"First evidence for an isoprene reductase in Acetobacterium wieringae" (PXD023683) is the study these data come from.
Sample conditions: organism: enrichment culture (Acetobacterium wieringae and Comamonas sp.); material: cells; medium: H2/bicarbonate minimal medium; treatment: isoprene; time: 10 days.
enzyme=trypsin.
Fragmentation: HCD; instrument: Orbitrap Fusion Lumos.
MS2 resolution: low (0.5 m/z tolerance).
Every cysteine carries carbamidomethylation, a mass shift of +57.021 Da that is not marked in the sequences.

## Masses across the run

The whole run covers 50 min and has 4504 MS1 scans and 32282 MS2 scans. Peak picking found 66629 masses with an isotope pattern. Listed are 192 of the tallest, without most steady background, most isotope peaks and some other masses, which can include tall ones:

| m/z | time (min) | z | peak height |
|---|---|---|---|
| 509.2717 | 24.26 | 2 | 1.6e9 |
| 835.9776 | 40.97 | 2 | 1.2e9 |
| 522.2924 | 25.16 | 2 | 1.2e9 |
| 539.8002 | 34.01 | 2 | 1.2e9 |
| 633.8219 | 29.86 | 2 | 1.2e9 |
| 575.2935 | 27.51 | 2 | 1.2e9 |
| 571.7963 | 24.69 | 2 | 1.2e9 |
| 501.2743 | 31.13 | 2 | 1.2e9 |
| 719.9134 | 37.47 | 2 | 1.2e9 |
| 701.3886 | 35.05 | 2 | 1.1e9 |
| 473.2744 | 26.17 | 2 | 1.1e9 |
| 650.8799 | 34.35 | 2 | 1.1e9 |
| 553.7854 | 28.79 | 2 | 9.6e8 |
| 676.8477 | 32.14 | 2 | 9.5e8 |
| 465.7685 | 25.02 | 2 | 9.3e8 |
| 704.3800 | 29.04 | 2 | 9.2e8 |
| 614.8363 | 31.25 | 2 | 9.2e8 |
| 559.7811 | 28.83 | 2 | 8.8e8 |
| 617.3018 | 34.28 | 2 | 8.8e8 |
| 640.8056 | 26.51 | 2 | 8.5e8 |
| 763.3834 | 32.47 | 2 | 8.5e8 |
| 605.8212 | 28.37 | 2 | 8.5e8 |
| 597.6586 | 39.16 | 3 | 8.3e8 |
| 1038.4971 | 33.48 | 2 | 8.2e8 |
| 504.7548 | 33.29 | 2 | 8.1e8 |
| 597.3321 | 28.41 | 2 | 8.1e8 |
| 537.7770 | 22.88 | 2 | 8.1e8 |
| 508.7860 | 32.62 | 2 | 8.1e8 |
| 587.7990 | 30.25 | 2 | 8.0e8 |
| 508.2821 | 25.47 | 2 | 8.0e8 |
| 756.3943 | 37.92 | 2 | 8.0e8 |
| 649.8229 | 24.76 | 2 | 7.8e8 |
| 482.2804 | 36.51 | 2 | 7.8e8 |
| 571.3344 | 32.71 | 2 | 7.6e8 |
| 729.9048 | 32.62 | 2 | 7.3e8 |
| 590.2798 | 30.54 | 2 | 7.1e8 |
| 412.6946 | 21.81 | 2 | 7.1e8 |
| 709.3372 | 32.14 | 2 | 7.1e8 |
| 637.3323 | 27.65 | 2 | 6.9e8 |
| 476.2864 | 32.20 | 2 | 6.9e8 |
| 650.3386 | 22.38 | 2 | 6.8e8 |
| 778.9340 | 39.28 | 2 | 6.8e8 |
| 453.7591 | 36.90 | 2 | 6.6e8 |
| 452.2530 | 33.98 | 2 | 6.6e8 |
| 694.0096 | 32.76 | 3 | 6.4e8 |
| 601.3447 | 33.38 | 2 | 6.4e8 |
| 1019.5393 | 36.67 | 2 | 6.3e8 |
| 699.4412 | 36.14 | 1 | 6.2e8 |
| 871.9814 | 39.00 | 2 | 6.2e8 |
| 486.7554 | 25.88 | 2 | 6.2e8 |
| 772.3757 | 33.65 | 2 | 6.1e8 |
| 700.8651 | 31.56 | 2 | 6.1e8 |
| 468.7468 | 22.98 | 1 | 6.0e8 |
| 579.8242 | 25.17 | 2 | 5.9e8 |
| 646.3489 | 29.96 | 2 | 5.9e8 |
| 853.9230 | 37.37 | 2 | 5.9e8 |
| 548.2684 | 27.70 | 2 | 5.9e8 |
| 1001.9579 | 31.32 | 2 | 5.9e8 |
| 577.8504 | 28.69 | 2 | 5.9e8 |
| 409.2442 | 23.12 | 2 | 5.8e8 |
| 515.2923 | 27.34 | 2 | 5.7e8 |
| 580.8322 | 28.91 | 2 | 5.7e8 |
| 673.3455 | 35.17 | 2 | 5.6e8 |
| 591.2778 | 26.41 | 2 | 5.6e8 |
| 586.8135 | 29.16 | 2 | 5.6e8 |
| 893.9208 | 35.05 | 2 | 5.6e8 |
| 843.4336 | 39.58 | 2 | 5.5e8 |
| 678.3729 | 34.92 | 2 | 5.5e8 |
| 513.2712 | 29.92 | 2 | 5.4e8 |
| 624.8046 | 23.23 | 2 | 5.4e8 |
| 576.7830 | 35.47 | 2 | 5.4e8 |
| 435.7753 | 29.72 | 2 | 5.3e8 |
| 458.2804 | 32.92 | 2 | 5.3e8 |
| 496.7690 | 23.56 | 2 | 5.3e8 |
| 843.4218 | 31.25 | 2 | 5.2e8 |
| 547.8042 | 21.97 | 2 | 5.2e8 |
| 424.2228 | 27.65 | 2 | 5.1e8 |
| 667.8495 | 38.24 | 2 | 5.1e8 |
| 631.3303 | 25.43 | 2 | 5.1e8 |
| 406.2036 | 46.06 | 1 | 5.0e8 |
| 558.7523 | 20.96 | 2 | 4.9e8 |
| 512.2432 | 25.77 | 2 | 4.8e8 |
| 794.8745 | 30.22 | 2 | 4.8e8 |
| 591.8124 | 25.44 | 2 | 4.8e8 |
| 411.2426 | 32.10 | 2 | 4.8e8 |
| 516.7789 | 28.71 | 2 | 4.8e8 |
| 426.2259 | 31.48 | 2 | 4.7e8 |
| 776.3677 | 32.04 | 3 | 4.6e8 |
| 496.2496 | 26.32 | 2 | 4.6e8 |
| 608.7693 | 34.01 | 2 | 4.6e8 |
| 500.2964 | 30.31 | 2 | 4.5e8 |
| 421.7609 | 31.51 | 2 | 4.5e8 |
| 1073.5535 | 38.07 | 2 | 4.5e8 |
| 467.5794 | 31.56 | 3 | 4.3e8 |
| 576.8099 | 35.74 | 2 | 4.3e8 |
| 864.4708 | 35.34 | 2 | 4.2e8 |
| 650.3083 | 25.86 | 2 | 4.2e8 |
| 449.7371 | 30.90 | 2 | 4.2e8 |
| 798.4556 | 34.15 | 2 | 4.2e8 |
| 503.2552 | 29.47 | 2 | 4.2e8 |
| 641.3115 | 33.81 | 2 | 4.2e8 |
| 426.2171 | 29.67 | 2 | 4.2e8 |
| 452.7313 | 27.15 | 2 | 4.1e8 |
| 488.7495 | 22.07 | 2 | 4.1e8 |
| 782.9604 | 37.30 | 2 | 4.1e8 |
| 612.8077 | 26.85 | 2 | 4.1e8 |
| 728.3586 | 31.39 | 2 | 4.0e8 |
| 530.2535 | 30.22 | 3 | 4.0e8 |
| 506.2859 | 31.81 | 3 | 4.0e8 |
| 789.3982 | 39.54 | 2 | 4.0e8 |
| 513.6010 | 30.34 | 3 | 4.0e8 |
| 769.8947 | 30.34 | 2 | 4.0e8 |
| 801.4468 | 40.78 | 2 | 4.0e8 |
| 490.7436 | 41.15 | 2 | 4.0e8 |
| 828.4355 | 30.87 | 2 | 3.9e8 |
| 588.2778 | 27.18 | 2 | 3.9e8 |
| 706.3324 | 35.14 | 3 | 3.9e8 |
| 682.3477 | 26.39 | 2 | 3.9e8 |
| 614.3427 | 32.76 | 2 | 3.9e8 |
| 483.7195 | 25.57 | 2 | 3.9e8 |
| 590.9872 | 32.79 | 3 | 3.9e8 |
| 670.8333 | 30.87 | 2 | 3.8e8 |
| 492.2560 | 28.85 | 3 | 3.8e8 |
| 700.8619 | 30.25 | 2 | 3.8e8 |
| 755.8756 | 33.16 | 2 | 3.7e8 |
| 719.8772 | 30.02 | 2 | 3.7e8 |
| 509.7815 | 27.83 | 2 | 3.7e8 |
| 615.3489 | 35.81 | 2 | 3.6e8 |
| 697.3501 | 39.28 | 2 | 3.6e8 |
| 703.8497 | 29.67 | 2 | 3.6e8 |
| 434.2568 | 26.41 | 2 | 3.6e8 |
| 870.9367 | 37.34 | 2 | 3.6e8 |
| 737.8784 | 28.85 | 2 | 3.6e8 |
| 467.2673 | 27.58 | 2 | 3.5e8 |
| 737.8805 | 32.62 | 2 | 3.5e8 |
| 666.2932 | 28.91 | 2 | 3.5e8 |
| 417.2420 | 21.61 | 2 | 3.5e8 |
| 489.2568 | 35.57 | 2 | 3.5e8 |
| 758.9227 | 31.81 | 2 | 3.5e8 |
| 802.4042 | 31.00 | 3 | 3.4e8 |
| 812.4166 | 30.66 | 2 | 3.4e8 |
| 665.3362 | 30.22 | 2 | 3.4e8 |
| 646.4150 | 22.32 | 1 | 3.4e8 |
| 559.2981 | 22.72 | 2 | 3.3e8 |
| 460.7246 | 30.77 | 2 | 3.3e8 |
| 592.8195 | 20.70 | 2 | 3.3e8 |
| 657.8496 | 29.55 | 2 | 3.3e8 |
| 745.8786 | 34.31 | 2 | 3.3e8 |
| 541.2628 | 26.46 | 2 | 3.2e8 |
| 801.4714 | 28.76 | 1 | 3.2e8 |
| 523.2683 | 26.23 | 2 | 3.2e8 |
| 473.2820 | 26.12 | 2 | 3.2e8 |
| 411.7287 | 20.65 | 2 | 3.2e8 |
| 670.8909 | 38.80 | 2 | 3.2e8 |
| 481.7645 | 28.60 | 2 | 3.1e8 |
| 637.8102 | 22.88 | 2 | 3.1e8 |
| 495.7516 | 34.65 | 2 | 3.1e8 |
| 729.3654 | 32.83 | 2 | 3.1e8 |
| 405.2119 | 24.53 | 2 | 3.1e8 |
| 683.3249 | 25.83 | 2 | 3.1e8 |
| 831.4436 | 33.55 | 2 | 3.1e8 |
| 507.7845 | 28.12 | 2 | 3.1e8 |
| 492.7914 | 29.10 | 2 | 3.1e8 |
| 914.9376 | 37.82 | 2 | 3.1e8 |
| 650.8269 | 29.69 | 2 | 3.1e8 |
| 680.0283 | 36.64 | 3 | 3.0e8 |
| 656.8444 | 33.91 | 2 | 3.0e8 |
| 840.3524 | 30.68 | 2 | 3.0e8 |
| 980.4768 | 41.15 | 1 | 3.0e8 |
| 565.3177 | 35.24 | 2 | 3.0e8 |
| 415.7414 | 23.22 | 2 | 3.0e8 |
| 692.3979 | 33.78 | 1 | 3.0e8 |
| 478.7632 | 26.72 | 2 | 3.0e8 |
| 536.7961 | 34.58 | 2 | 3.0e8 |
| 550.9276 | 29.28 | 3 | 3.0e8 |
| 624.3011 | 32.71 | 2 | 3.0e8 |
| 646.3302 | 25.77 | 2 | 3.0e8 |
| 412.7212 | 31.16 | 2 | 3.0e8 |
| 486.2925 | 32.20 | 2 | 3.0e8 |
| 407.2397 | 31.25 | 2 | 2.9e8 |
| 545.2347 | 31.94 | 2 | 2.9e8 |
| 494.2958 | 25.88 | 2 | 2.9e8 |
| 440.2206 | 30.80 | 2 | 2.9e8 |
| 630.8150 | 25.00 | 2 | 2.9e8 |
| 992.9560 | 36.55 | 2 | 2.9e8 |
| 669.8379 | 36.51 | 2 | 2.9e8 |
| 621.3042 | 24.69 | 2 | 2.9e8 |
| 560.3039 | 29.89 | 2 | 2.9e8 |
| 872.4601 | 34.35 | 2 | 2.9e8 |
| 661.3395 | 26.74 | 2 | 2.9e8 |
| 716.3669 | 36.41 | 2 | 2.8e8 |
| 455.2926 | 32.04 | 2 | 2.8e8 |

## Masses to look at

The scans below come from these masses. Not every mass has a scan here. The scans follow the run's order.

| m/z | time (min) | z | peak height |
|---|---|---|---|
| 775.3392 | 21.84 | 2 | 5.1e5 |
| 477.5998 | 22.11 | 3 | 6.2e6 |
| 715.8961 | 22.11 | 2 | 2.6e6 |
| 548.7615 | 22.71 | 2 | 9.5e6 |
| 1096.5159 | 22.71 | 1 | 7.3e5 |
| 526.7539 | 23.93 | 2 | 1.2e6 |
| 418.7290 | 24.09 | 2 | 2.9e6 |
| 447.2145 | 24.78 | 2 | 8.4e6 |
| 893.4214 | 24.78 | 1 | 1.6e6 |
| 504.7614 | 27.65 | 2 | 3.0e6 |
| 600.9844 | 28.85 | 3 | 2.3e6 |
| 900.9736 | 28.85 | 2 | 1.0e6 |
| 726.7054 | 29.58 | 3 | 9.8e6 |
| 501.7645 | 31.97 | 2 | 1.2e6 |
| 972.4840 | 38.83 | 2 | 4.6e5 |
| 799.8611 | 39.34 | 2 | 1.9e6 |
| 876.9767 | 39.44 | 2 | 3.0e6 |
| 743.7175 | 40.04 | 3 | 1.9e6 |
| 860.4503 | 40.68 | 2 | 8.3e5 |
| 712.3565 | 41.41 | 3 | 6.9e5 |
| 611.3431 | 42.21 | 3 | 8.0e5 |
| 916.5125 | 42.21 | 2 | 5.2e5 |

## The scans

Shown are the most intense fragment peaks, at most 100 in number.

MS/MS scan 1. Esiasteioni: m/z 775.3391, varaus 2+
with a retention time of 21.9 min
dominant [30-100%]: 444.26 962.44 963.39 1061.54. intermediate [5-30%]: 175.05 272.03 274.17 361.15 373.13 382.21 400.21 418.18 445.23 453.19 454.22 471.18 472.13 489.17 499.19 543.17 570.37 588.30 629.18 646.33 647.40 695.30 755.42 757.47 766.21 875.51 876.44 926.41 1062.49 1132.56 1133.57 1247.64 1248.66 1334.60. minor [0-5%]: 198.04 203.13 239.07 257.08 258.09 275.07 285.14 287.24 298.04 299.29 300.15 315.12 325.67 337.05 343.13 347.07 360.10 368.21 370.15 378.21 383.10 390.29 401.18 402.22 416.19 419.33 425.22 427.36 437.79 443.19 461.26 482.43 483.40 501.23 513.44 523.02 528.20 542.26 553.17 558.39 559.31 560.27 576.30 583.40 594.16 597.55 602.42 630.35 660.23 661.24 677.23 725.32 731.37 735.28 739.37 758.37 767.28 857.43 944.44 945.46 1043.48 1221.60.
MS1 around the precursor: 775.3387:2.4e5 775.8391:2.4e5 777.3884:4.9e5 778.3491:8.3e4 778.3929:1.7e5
Interpretation: AGSSDAVSTQSDGPDR (confidence 99%)
Ions assigned: b3-H2O at 198.04 | b4-H2O at 285.14 | a5 at 390.29 | b5-H2O at 400.21 | b5 at 418.18 | y4 at 444.26 | y4 isotope at 445.23 | a6 at 461.26 | b6-H2O at 471.18 | b6-H2O isotope at 472.13 | b6 at 489.17 | y5-NH3 at 542.26 | y5 at 559.31 | b7-H2O at 570.37 | b7 at 588.30 | y6 at 646.33 | y8-H2O at 857.43 | y8 at 875.51 | y8 isotope at 876.44 | y9-H2O at 944.44 | y9 at 962.44 | y9 isotope at 963.39 | y10-H2O at 1043.48 | y10 at 1061.54 | y10 isotope at 1062.49 | y11 at 1132.56 | y11 isotope at 1133.57 | y12 at 1247.64 | y12 isotope at 1248.66 | y13 at 1334.60

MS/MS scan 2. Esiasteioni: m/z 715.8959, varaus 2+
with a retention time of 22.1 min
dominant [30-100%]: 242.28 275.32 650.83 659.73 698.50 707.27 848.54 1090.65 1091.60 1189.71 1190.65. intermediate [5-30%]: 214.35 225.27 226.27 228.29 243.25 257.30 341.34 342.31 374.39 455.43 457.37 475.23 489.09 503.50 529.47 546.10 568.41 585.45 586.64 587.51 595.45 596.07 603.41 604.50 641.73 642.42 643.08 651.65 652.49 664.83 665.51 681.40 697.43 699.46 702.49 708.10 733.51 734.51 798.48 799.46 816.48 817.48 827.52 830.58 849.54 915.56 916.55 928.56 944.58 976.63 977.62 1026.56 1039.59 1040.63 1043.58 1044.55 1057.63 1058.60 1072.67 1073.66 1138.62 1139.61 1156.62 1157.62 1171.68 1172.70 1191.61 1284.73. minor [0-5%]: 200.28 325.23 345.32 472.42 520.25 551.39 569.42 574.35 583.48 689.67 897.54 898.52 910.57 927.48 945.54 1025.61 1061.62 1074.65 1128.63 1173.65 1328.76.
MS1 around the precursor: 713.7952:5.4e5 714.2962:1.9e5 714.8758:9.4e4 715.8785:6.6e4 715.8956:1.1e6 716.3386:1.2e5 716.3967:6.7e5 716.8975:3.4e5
Interpretation: IQVNKDETEVKK (confidence 99%)
Ions assigned: a2 at 214.35 | b2-NH3 at 225.27 | b2 at 242.28 | y2-H2O at 257.30 | y2 at 275.32 | b3 at 341.34 | y3 at 374.39 | b4 at 455.43 | y4 at 503.50 | y9(2+) at 546.10 | b5 at 583.48 | y10(2+) at 595.45 | y5 at 604.50 | y11(2+) at 659.73 | b6-NH3 at 681.40 | b6 at 698.50 | b6 isotope at 699.46 | p-H2O(2+) at 707.27 | y6 at 733.51 | y6 isotope at 734.51 | b7 at 827.52 | y7-H2O at 830.58 | y7 at 848.54 | y7 isotope at 849.54 | b8-H2O at 910.57 | b8 at 928.56 | y8 at 976.63 | y8 isotope at 977.62 | b9-H2O at 1039.59 | b9-NH3 at 1040.63 | b9 at 1057.63 | b9 isotope at 1058.60 | y9-H2O at 1072.67 | y9-NH3 at 1073.66 | y9-NH3 isotope at 1074.65 | y9 at 1090.65 | y9 isotope at 1091.60 | b10-H2O at 1138.62 | b10-NH3 at 1139.61 | b10 at 1156.62 | b10 isotope at 1157.62 | y10-H2O at 1171.68 | y10-NH3 at 1172.70 | y10-NH3 isotope at 1173.65 | y10 at 1189.71 | y10 isotope at 1190.65 | b11 at 1284.73

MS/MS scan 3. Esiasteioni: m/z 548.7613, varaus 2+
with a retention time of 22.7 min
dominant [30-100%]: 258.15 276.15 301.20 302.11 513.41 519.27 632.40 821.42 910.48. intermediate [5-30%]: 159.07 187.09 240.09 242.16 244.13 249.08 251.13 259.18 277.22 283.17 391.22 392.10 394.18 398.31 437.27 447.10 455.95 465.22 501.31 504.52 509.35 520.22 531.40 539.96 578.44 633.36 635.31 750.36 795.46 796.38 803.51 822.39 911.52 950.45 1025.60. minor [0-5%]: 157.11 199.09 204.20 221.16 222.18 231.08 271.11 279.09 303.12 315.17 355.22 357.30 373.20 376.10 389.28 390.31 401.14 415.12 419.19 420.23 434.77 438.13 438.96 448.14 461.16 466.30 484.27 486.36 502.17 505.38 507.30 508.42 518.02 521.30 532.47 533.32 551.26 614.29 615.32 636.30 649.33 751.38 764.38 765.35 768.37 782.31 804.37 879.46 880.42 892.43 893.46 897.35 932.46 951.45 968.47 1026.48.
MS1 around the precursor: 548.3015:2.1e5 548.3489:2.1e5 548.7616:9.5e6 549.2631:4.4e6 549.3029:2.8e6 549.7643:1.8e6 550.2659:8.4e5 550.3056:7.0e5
Interpretation: ADDYIKDEK (confidence 99%)
Ions assigned: a2 at 159.07 | b2 at 187.09 | y4-H2O(2+) at 251.13 | y2-H2O at 258.15 | y2 at 276.15 | y3-H2O at 373.20 | y3 at 391.22 | y7(2+) at 455.95 | b4 at 465.22 | b4 isotope at 466.30 | y4-H2O at 501.31 | y4-H2O isotope at 502.17 | y8(2+) at 513.41 | y4 at 519.27 | y4 isotope at 520.22 | y5-H2O at 614.29 | y5 at 632.40 | y5 isotope at 633.36 | y6 at 795.46 | y6 isotope at 796.38 | b7 at 821.42 | b7 isotope at 822.39 | y7-H2O at 892.43 | y7 at 910.48 | y7 isotope at 911.52 | b8-H2O at 932.46 | b8 at 950.45 | b8 isotope at 951.45 | y8 at 1025.60 | y8 isotope at 1026.48

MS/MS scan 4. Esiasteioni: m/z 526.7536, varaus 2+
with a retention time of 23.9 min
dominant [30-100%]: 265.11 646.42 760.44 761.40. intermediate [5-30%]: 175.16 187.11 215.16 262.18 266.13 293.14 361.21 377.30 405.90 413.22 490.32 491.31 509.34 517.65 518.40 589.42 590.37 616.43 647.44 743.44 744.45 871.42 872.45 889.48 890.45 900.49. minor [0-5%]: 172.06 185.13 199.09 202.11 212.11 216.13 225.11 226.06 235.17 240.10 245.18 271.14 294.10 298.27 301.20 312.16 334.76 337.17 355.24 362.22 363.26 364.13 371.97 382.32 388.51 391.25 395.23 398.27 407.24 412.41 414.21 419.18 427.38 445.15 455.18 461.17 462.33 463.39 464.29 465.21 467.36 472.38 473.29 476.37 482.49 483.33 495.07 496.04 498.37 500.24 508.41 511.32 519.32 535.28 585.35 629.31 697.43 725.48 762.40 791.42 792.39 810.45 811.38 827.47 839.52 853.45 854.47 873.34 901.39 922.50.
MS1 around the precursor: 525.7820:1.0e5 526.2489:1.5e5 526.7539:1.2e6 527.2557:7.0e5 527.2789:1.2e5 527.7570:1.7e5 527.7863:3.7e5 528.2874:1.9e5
Interpretation: YENGVEVSR (confidence 99%)
Ions assigned: y1 at 175.16 | y2-NH3 at 245.18 | y2 at 262.18 | a2 at 265.11 | b2 at 293.14 | y3 at 361.21 | y3 isotope at 362.22 | b3 at 407.24 | b4 at 464.29 | y4 at 490.32 | y4 isotope at 491.31 | p-H2O(2+) at 517.65 | y5 at 589.42 | y6 at 646.42 | y6 isotope at 647.44 | y7-NH3 at 743.44 | y7-NH3 isotope at 744.45 | y7 at 760.44 | y7 isotope at 761.40 | b7 at 791.42 | b7 isotope at 792.39 | y8-H2O at 871.42 | y8-NH3 at 872.45 | y8-NH3 isotope at 873.34 | y8 at 889.48 | y8 isotope at 890.45

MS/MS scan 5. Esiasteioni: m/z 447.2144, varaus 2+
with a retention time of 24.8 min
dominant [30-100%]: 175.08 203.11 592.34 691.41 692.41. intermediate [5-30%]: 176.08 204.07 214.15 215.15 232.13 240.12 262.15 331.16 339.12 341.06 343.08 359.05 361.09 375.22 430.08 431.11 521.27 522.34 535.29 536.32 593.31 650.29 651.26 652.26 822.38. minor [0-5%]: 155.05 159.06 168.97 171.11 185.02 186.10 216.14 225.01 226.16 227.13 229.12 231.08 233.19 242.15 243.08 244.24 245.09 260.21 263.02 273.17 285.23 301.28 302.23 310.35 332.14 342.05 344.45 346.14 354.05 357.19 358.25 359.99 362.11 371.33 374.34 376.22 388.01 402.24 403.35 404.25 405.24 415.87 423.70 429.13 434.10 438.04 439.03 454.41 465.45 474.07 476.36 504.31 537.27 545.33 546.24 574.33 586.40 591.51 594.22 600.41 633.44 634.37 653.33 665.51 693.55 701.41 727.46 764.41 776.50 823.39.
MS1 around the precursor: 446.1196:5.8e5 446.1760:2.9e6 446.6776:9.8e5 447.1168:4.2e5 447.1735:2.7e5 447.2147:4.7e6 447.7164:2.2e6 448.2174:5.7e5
Interpretation: AMVACVDK (confidence 99%)
Ions assigned: a2 at 175.08 | b2 at 203.11 | y2-H2O at 244.24 | y2 at 262.15 | b3 at 302.23 | y3 at 361.09 | y3 isotope at 362.11 | y4 at 521.27 | y4 isotope at 522.34 | y5 at 592.34 | y5 isotope at 593.31 | y6 at 691.41 | y6 isotope at 692.41 | y7 at 822.38 | y7 isotope at 823.39

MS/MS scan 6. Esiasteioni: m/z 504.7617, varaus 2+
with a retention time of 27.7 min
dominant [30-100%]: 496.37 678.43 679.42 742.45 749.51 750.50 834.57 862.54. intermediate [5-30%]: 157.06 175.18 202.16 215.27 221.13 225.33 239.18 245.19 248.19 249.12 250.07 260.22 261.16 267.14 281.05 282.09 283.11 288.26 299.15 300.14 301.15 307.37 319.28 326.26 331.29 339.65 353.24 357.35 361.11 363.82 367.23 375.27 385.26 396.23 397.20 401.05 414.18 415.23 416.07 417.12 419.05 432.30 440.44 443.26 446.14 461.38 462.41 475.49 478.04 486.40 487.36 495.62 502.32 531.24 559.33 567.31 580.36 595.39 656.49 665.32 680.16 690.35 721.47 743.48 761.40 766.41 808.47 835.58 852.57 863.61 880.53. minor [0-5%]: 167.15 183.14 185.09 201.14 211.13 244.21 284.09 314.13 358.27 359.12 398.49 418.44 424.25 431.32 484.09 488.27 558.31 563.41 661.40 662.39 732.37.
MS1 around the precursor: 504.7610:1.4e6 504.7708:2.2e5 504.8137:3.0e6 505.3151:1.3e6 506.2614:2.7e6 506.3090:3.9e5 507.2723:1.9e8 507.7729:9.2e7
Interpretation: EHFYLATK (confidence 98%)
Ions assigned: a2 at 239.18 | y2 at 248.19 | b2-H2O at 249.12 | b2 at 267.14 | y3 at 319.28 | b3-H2O at 396.23 | b3 at 414.18 | y4 at 432.30 | y7(2+) at 440.44 | b4-H2O at 559.33 | y5 at 595.39 | a5 at 662.39 | b5 at 690.35 | y6 at 742.45 | y6 isotope at 743.48 | b6 at 761.40 | b7 at 862.54 | b7 isotope at 863.61

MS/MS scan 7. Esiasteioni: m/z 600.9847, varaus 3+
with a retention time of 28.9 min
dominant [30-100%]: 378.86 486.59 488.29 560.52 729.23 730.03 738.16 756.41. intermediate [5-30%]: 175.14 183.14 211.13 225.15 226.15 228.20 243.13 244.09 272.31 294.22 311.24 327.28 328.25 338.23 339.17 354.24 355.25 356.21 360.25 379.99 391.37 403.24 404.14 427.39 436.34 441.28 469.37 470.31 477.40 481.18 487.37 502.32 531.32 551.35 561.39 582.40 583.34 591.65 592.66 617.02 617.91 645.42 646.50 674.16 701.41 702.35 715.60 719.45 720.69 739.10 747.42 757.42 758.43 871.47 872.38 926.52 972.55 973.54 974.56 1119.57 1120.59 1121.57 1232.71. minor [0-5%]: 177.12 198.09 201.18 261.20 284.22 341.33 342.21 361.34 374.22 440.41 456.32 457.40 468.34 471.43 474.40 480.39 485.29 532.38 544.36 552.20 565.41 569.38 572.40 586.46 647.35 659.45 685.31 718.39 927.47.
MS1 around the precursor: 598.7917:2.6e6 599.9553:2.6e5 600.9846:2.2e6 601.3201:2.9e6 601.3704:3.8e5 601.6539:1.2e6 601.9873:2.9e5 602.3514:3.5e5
Interpretation: GLRQNIFTDPQKPMR (confidence 90%)
Ions assigned: y1 at 175.14 | b4(2+) at 228.20 | b3 at 327.28 | y6(2+) at 378.86 | y3 at 403.24 | y3 isotope at 404.14 | y7(2+) at 436.34 | y8(2+) at 486.59 | y4 at 531.32 | y4 isotope at 532.38 | y9(2+) at 560.52 | b5 at 569.38 | y10(2+) at 617.02 | y5 at 659.45 | y11(2+) at 674.16 | y12(2+) at 738.16 | y6 at 756.41 | y6 isotope at 757.42 | y7 at 871.47 | y7 isotope at 872.38 | y8 at 972.55 | y8 isotope at 973.54 | y9 at 1119.57 | y9 isotope at 1120.59 | y10 at 1232.71

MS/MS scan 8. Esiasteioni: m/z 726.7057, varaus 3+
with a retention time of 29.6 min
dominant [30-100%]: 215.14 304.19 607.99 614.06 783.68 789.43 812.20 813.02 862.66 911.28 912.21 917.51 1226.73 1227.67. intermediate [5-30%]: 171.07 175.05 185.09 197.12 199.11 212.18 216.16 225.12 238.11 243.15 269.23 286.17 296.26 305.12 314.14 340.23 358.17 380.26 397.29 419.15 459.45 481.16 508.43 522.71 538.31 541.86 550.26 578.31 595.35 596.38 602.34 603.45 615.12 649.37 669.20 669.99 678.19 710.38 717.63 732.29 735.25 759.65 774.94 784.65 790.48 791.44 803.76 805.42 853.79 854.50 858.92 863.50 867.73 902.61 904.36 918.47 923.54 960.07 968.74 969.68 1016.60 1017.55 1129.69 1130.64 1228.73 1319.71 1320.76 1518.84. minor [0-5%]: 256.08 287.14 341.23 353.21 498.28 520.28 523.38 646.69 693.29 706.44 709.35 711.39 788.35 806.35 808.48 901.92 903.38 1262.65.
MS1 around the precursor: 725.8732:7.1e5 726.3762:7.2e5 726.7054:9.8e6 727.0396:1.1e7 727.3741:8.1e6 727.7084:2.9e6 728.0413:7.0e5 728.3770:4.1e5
Interpretation: ELDPTGPNQPIVKGEAIDER (confidence 99%)
Ions assigned: y1 at 175.05 | a2 at 215.14 | b2-H2O at 225.12 | b2 at 243.15 | y2-H2O at 286.17 | y2 at 304.19 | b3-H2O at 340.23 | b3 at 358.17 | y3 at 419.15 | y8(2+) at 459.45 | y14(3+) at 522.71 | b5-H2O at 538.31 | b6-H2O at 595.35 | b6-H2O isotope at 596.38 | y5 at 603.45 | y17(3+) at 607.99 | y11(2+) at 614.06 | y12(2+) at 678.19 | b7 at 710.38 | b7 isotope at 711.39 | y6 at 732.29 | y13(2+) at 735.25 | y14(2+) at 783.68 | b15(2+) at 788.35 | y7 at 789.43 | y7 isotope at 790.48 | y15(2+) at 812.20 | y16(2+) at 862.66 | y17(2+) at 911.28 | y8 at 917.51 | y8 isotope at 918.47 | y18(2+) at 968.74 | y9 at 1016.60 | y9 isotope at 1017.55 | y10 at 1129.69 | y11 at 1226.73 | y11 isotope at 1227.67

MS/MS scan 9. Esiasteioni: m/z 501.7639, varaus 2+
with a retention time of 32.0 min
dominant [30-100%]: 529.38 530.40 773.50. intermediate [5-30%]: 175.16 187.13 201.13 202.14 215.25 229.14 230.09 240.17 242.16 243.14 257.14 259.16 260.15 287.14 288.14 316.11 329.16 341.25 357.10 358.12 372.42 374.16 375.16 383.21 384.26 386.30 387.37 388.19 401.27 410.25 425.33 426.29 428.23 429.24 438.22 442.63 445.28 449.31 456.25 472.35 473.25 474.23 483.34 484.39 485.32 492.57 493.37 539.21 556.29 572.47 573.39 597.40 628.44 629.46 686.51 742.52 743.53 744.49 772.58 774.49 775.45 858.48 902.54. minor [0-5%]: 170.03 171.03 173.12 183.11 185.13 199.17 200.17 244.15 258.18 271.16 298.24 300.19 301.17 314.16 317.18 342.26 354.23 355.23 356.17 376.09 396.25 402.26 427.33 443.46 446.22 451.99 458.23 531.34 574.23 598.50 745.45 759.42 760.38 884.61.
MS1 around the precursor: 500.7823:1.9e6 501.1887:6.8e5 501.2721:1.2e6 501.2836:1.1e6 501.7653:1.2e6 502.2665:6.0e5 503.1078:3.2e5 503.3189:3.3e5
Interpretation: SGDN[+0.9840]VGALLR (confidence 95%)
Ions assigned: y1 at 175.16 | b3-H2O at 242.16 | b3 at 260.15 | y2-NH3 at 271.16 | y2 at 288.14 | b4-H2O at 357.10 | b4 at 375.16 | y3 at 401.27 | y3 isotope at 402.26 | b5-H2O at 456.25 | y4 at 472.35 | y5 at 529.38 | y5 isotope at 530.40 | y6 at 628.44 | y6 isotope at 629.46 | y8 at 858.48

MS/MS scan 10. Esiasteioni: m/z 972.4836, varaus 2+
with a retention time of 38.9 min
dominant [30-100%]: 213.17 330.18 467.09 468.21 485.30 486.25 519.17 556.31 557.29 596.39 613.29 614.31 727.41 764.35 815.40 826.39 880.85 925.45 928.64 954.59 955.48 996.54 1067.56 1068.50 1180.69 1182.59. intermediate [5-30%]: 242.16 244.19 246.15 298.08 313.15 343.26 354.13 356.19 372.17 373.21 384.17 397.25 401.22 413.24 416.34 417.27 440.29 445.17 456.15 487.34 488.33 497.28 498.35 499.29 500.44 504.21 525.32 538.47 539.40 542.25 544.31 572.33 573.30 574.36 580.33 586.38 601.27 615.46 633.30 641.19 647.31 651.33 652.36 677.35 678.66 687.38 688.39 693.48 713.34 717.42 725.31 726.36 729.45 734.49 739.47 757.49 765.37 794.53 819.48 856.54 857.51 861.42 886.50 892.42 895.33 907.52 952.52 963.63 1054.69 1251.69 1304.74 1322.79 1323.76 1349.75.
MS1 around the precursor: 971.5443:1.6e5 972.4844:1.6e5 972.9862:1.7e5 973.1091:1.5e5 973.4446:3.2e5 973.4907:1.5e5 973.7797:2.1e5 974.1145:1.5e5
Interpretation: LTDYEAALAAVTEANYTK (confidence 99%)
Ions assigned: b3 at 330.18 | y4 at 525.32 | y5 at 596.39 | y6 at 725.31 | y14(2+) at 726.36 | b7 at 764.35 | b7 isotope at 765.37 | y7 at 826.39 | y8 at 925.45 | p-H2O(2+) at 963.63 | y9 at 996.54 | y10 at 1067.56 | y10 isotope at 1068.50 | y11 at 1180.69 | y12 at 1251.69 | y13-H2O at 1304.74 | y13 at 1322.79 | y13 isotope at 1323.76

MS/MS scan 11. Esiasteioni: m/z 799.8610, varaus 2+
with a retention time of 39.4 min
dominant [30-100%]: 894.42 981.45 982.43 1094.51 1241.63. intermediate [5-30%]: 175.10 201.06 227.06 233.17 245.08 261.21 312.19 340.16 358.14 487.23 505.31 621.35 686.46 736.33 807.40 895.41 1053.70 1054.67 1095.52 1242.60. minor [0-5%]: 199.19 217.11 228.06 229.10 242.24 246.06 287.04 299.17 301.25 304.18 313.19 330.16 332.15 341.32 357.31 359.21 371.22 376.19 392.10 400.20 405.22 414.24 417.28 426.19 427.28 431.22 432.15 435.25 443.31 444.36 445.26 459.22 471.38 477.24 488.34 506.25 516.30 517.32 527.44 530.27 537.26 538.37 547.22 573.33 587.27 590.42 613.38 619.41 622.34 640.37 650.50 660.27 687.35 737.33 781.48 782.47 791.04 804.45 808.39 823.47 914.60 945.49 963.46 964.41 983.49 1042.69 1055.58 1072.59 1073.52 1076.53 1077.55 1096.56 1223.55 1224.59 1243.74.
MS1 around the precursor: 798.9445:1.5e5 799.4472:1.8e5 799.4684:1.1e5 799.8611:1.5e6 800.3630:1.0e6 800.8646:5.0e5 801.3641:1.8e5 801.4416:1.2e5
Interpretation: EDIFLSSADWMER (confidence 99%)
Ions assigned: y1 at 175.10 | a2 at 217.11 | b2-H2O at 227.06 | b2 at 245.08 | y2 at 304.18 | a3 at 330.16 | b3-H2O at 340.16 | b3 at 358.14 | b3 isotope at 359.21 | y3-H2O at 417.28 | y3 at 435.25 | a4 at 477.24 | b4-H2O at 487.23 | b4-H2O isotope at 488.34 | b4 at 505.31 | a5 at 590.42 | y4 at 621.35 | y4 isotope at 622.34 | y5 at 736.33 | y5 isotope at 737.33 | y6 at 807.40 | y6 isotope at 808.39 | y7 at 894.42 | y7 isotope at 895.41 | y8-H2O at 963.46 | y8 at 981.45 | y8 isotope at 982.43 | y9-H2O at 1076.53 | y9 at 1094.51 | y9 isotope at 1095.52 | y10-H2O at 1223.55 | y10 at 1241.63 | y10 isotope at 1242.60

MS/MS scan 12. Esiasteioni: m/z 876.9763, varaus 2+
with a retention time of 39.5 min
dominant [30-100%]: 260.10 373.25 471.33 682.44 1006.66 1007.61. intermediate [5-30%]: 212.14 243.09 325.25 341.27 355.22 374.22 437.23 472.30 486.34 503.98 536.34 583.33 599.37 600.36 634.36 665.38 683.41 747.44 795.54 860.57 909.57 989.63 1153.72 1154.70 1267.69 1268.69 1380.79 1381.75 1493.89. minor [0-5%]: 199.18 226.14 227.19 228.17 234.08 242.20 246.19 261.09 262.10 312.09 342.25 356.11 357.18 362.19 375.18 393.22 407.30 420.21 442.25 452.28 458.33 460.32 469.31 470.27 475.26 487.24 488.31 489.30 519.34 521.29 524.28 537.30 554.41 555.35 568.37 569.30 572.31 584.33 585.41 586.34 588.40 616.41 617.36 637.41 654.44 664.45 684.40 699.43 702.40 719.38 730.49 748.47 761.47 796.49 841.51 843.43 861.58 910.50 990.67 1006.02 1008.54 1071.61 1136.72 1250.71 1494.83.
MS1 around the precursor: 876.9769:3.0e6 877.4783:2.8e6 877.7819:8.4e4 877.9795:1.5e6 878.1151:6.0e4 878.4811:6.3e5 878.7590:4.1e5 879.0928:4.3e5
Interpretation: MQLLNFPNIPNPQVK (confidence 99%)
Ions assigned: y2-H2O at 228.17 | b2-H2O at 242.20 | b2-NH3 at 243.09 | y2 at 246.19 | b2 at 260.10 | b3-H2O at 355.22 | b3 at 373.25 | a4 at 458.33 | b4-NH3 at 469.31 | y4 at 471.33 | y4 isotope at 472.30 | b4 at 486.34 | y5-NH3 at 568.37 | a5 at 572.31 | b5-NH3 at 583.33 | b5-NH3 isotope at 584.33 | y5 at 585.41 | b5 at 600.36 | y11(2+) at 634.36 | y6-H2O at 664.45 | y6-NH3 at 665.38 | y6 at 682.44 | y6 isotope at 683.41 | a6 at 719.38 | b6-NH3 at 730.49 | b6 at 747.44 | b6 isotope at 748.47 | y7 at 795.54 | y7 isotope at 796.49 | y8 at 909.57 | y8 isotope at 910.50 | y9-NH3 at 989.63 | y9-NH3 isotope at 990.67 | y9 at 1006.66 | y9 isotope at 1007.61 | b9 at 1071.61 | y10-NH3 at 1136.72 | y10 at 1153.72 | y10 isotope at 1154.70 | y11-NH3 at 1250.71 | y11 at 1267.69 | y11 isotope at 1268.69 | y12 at 1380.79 | y12 isotope at 1381.75 | y13 at 1493.89 | y13 isotope at 1494.83

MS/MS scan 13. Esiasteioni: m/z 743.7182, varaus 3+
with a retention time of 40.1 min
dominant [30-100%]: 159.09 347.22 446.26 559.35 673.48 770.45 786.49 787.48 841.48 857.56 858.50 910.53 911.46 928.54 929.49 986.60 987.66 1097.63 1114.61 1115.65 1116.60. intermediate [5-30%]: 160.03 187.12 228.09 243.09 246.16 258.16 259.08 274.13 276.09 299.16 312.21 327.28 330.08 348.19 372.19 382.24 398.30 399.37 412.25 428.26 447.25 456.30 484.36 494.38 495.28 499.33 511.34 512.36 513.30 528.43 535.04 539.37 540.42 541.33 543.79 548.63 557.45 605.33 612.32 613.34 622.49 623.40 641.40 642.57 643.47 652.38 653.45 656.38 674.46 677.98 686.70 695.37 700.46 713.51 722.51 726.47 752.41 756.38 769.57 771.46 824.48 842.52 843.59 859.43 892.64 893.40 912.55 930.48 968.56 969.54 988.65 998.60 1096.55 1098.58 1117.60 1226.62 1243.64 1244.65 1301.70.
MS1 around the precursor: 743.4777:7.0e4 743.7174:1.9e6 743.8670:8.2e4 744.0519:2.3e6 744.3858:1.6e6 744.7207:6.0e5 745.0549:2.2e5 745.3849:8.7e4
Interpretation: KNGVLEEASWEEALNLVAEK (confidence 99%)
Ions assigned: Imm-W at 159.09 | y2-H2O at 258.16 | y2 at 276.09 | y3 at 347.22 | b4-NH3 at 382.24 | b4 at 399.37 | y4-H2O at 428.26 | y4 at 446.26 | y4 isotope at 447.25 | a5 at 484.36 | b5-H2O at 494.38 | b5 at 512.36 | y5-H2O at 541.33 | y5 at 559.35 | b11(2+) at 622.49 | b6 at 641.40 | y6-NH3 at 656.38 | y6 at 673.48 | y6 isotope at 674.46 | b12-H2O(2+) at 677.98 | b13-H2O(2+) at 713.51 | b13(2+) at 722.51 | b7-H2O at 752.41 | b7 at 770.45 | b7 isotope at 771.46 | y7 at 786.49 | y7 isotope at 787.48 | b8-NH3 at 824.48 | b8 at 841.48 | b8 isotope at 842.52 | y8 at 857.56 | y8 isotope at 858.50 | b16(2+) at 892.64 | b9-H2O at 910.53 | b9-H2O isotope at 911.46 | b9 at 928.54 | b9 isotope at 929.49 | y9-H2O or b18-H2O(2+) at 968.56 | y9 at 986.60 | y9 isotope at 987.66 | b10-H2O at 1096.55 | b10 at 1114.61 | y10 at 1115.65 | y10 isotope at 1116.60 | b11 at 1243.64 | b11 isotope at 1244.65 | y11 at 1301.70

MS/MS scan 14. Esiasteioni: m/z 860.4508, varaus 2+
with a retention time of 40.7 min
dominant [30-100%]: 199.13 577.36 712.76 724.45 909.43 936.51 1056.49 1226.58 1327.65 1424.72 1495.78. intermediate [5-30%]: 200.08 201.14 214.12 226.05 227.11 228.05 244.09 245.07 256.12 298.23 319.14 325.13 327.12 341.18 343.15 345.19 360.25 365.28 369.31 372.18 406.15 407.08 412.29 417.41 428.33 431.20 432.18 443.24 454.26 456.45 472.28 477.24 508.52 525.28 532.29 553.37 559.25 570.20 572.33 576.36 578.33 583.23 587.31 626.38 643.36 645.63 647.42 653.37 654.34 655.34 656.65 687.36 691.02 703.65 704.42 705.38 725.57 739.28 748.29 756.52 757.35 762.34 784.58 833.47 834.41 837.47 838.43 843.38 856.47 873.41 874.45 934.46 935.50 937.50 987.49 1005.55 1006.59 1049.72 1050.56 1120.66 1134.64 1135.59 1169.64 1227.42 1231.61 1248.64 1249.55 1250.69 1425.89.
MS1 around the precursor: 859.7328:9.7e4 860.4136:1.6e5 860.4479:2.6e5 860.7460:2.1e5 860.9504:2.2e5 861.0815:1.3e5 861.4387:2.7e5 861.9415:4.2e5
Interpretation: EVNEQAIVLFPDFAK (confidence 90%); ENVEQAIVLFPDFAK (confidence 10%)
The peaks leave doubt about the order of one residue pair.
Ions assigned (first sequence): a2 or y2-NH3 at 201.14 | b3-H2O at 325.13 | b3 at 343.15 | y3 at 365.28 | b4-H2O at 454.26 | b4 at 472.28 | y9(2+) at 525.28 | y5-H2O at 559.25 | a5 at 572.33 | y5 at 577.36 | y5 isotope at 578.33 | b5-NH3 at 583.23 | a6 at 643.36 | b6-H2O at 653.37 | y6 at 724.45 | y6 isotope at 725.57 | y7 at 837.47 | y7 isotope at 838.43 | y8 at 936.51 | y8 isotope at 937.50 | y9 at 1049.72 | y10 at 1120.66 | y11 at 1248.64 | y11 isotope at 1249.55 | a12 at 1327.65

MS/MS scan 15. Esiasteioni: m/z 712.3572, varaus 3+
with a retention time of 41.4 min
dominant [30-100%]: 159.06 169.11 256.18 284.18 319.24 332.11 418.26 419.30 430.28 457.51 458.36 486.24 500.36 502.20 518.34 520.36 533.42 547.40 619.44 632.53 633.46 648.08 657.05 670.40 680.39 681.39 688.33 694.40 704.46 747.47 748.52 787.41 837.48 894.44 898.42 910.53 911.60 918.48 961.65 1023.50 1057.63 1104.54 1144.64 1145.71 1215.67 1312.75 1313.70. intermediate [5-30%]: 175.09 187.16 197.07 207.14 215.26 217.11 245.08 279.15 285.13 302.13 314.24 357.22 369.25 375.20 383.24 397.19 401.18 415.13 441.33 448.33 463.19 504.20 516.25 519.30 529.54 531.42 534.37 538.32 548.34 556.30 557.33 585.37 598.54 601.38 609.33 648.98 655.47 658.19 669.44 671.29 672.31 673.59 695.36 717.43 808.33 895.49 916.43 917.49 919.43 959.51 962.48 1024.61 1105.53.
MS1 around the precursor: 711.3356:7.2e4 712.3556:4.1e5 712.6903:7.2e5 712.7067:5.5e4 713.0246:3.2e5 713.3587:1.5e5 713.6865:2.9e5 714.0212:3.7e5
Interpretation: DSFSTVSVPASFYDTIVATK (confidence 99%)
Ions assigned: a2 at 175.09 | y3 at 319.24 | y4 at 418.26 | y9(2+) at 529.54 | y5 at 531.42 | b5 at 538.32 | a6 at 609.33 | y6 at 632.53 | y12(2+) at 657.05 | y7 at 747.47 | y7 isotope at 748.52 | y8 at 910.53 | y8 isotope at 911.60 | y9 at 1057.63 | y10 at 1144.64 | y10 isotope at 1145.71 | y11 at 1215.67 | y12 at 1312.75 | y12 isotope at 1313.70

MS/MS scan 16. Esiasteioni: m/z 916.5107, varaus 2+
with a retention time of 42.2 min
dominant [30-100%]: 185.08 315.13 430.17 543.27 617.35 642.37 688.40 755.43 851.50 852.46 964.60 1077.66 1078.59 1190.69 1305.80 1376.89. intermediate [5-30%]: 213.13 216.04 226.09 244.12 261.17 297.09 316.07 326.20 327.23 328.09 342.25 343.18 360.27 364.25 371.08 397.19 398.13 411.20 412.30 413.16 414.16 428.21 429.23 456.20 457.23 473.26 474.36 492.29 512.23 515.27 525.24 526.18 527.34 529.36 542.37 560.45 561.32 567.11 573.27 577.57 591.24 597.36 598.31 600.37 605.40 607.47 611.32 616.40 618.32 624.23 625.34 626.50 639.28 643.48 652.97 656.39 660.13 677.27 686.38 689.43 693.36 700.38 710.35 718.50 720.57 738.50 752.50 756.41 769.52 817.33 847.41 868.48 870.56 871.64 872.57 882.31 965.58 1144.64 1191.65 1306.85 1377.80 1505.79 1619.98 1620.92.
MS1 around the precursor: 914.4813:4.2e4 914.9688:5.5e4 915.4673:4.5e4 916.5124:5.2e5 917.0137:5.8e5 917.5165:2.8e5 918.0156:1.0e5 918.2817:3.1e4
Interpretation: IVNEADIIIYAGSLVNK (confidence 99%)
Ions assigned: a2 at 185.08 | b2 at 213.13 | y2-NH3 at 244.12 | y2 at 261.17 | b3 at 327.23 | y3-H2O at 342.25 | y3 at 360.27 | a4 at 428.21 | b4 at 456.20 | b4 isotope at 457.23 | y4 at 473.26 | b5 at 527.34 | y5-H2O at 542.37 | y5 at 560.45 | y5 isotope at 561.32 | y6-NH3 at 600.37 | y6 at 617.35 | y6 isotope at 618.32 | b6-NH3 at 625.34 | b6-NH3 isotope at 626.50 | b6 at 642.37 | b6 isotope at 643.48 | y7 at 688.40 | y7 isotope at 689.43 | b7 at 755.43 | b7 isotope at 756.41 | y8 at 851.50 | y8 isotope at 852.46 | b8 at 868.48 | y9 at 964.60 | y9 isotope at 965.58 | y10 at 1077.66 | y10 isotope at 1078.59 | b10 at 1144.64 | y11 at 1190.69 | y11 isotope at 1191.65 | y12 at 1305.80 | y12 isotope at 1306.85 | y13 at 1376.89 | y13 isotope at 1377.80 | y14 at 1505.79 | y15 at 1619.98 | y15 isotope at 1620.92

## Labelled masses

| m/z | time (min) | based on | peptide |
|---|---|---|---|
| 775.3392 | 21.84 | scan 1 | AGSSDAVSTQSDGPDR |
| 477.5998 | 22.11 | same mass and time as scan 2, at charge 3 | IQVNKDETEVKK |
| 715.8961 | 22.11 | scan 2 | IQVNKDETEVKK |
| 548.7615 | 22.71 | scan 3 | ADDYIKDEK |
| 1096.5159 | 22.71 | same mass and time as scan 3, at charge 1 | ADDYIKDEK |
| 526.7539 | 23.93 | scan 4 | YENGVEVSR |
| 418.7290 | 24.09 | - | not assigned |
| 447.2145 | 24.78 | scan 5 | AMVACVDK |
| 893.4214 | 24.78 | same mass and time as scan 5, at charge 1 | AMVACVDK |
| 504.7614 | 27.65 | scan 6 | EHFYLATK |
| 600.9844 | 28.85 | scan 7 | GLRQNIFTDPQKPMR |
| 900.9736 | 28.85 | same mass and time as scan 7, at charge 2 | GLRQNIFTDPQKPMR |
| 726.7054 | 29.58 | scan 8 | ELDPTGPNQPIVKGEAIDER |
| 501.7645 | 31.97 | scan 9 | SGDN[+0.9840]VGALLR |
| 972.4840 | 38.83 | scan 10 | LTDYEAALAAVTEANYTK |
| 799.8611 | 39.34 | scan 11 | EDIFLSSADWMER |
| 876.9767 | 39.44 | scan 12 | MQLLNFPNIPNPQVK |
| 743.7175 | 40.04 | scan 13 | KNGVLEEASWEEALNLVAEK |
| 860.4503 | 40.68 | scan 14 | EVNEQAIVLFPDFAK |
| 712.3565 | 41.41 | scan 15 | DSFSTVSVPASFYDTIVATK |
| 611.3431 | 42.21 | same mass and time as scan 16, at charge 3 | IVNEADIIIYAGSLVNK |
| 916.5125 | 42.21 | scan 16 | IVNEADIIIYAGSLVNK |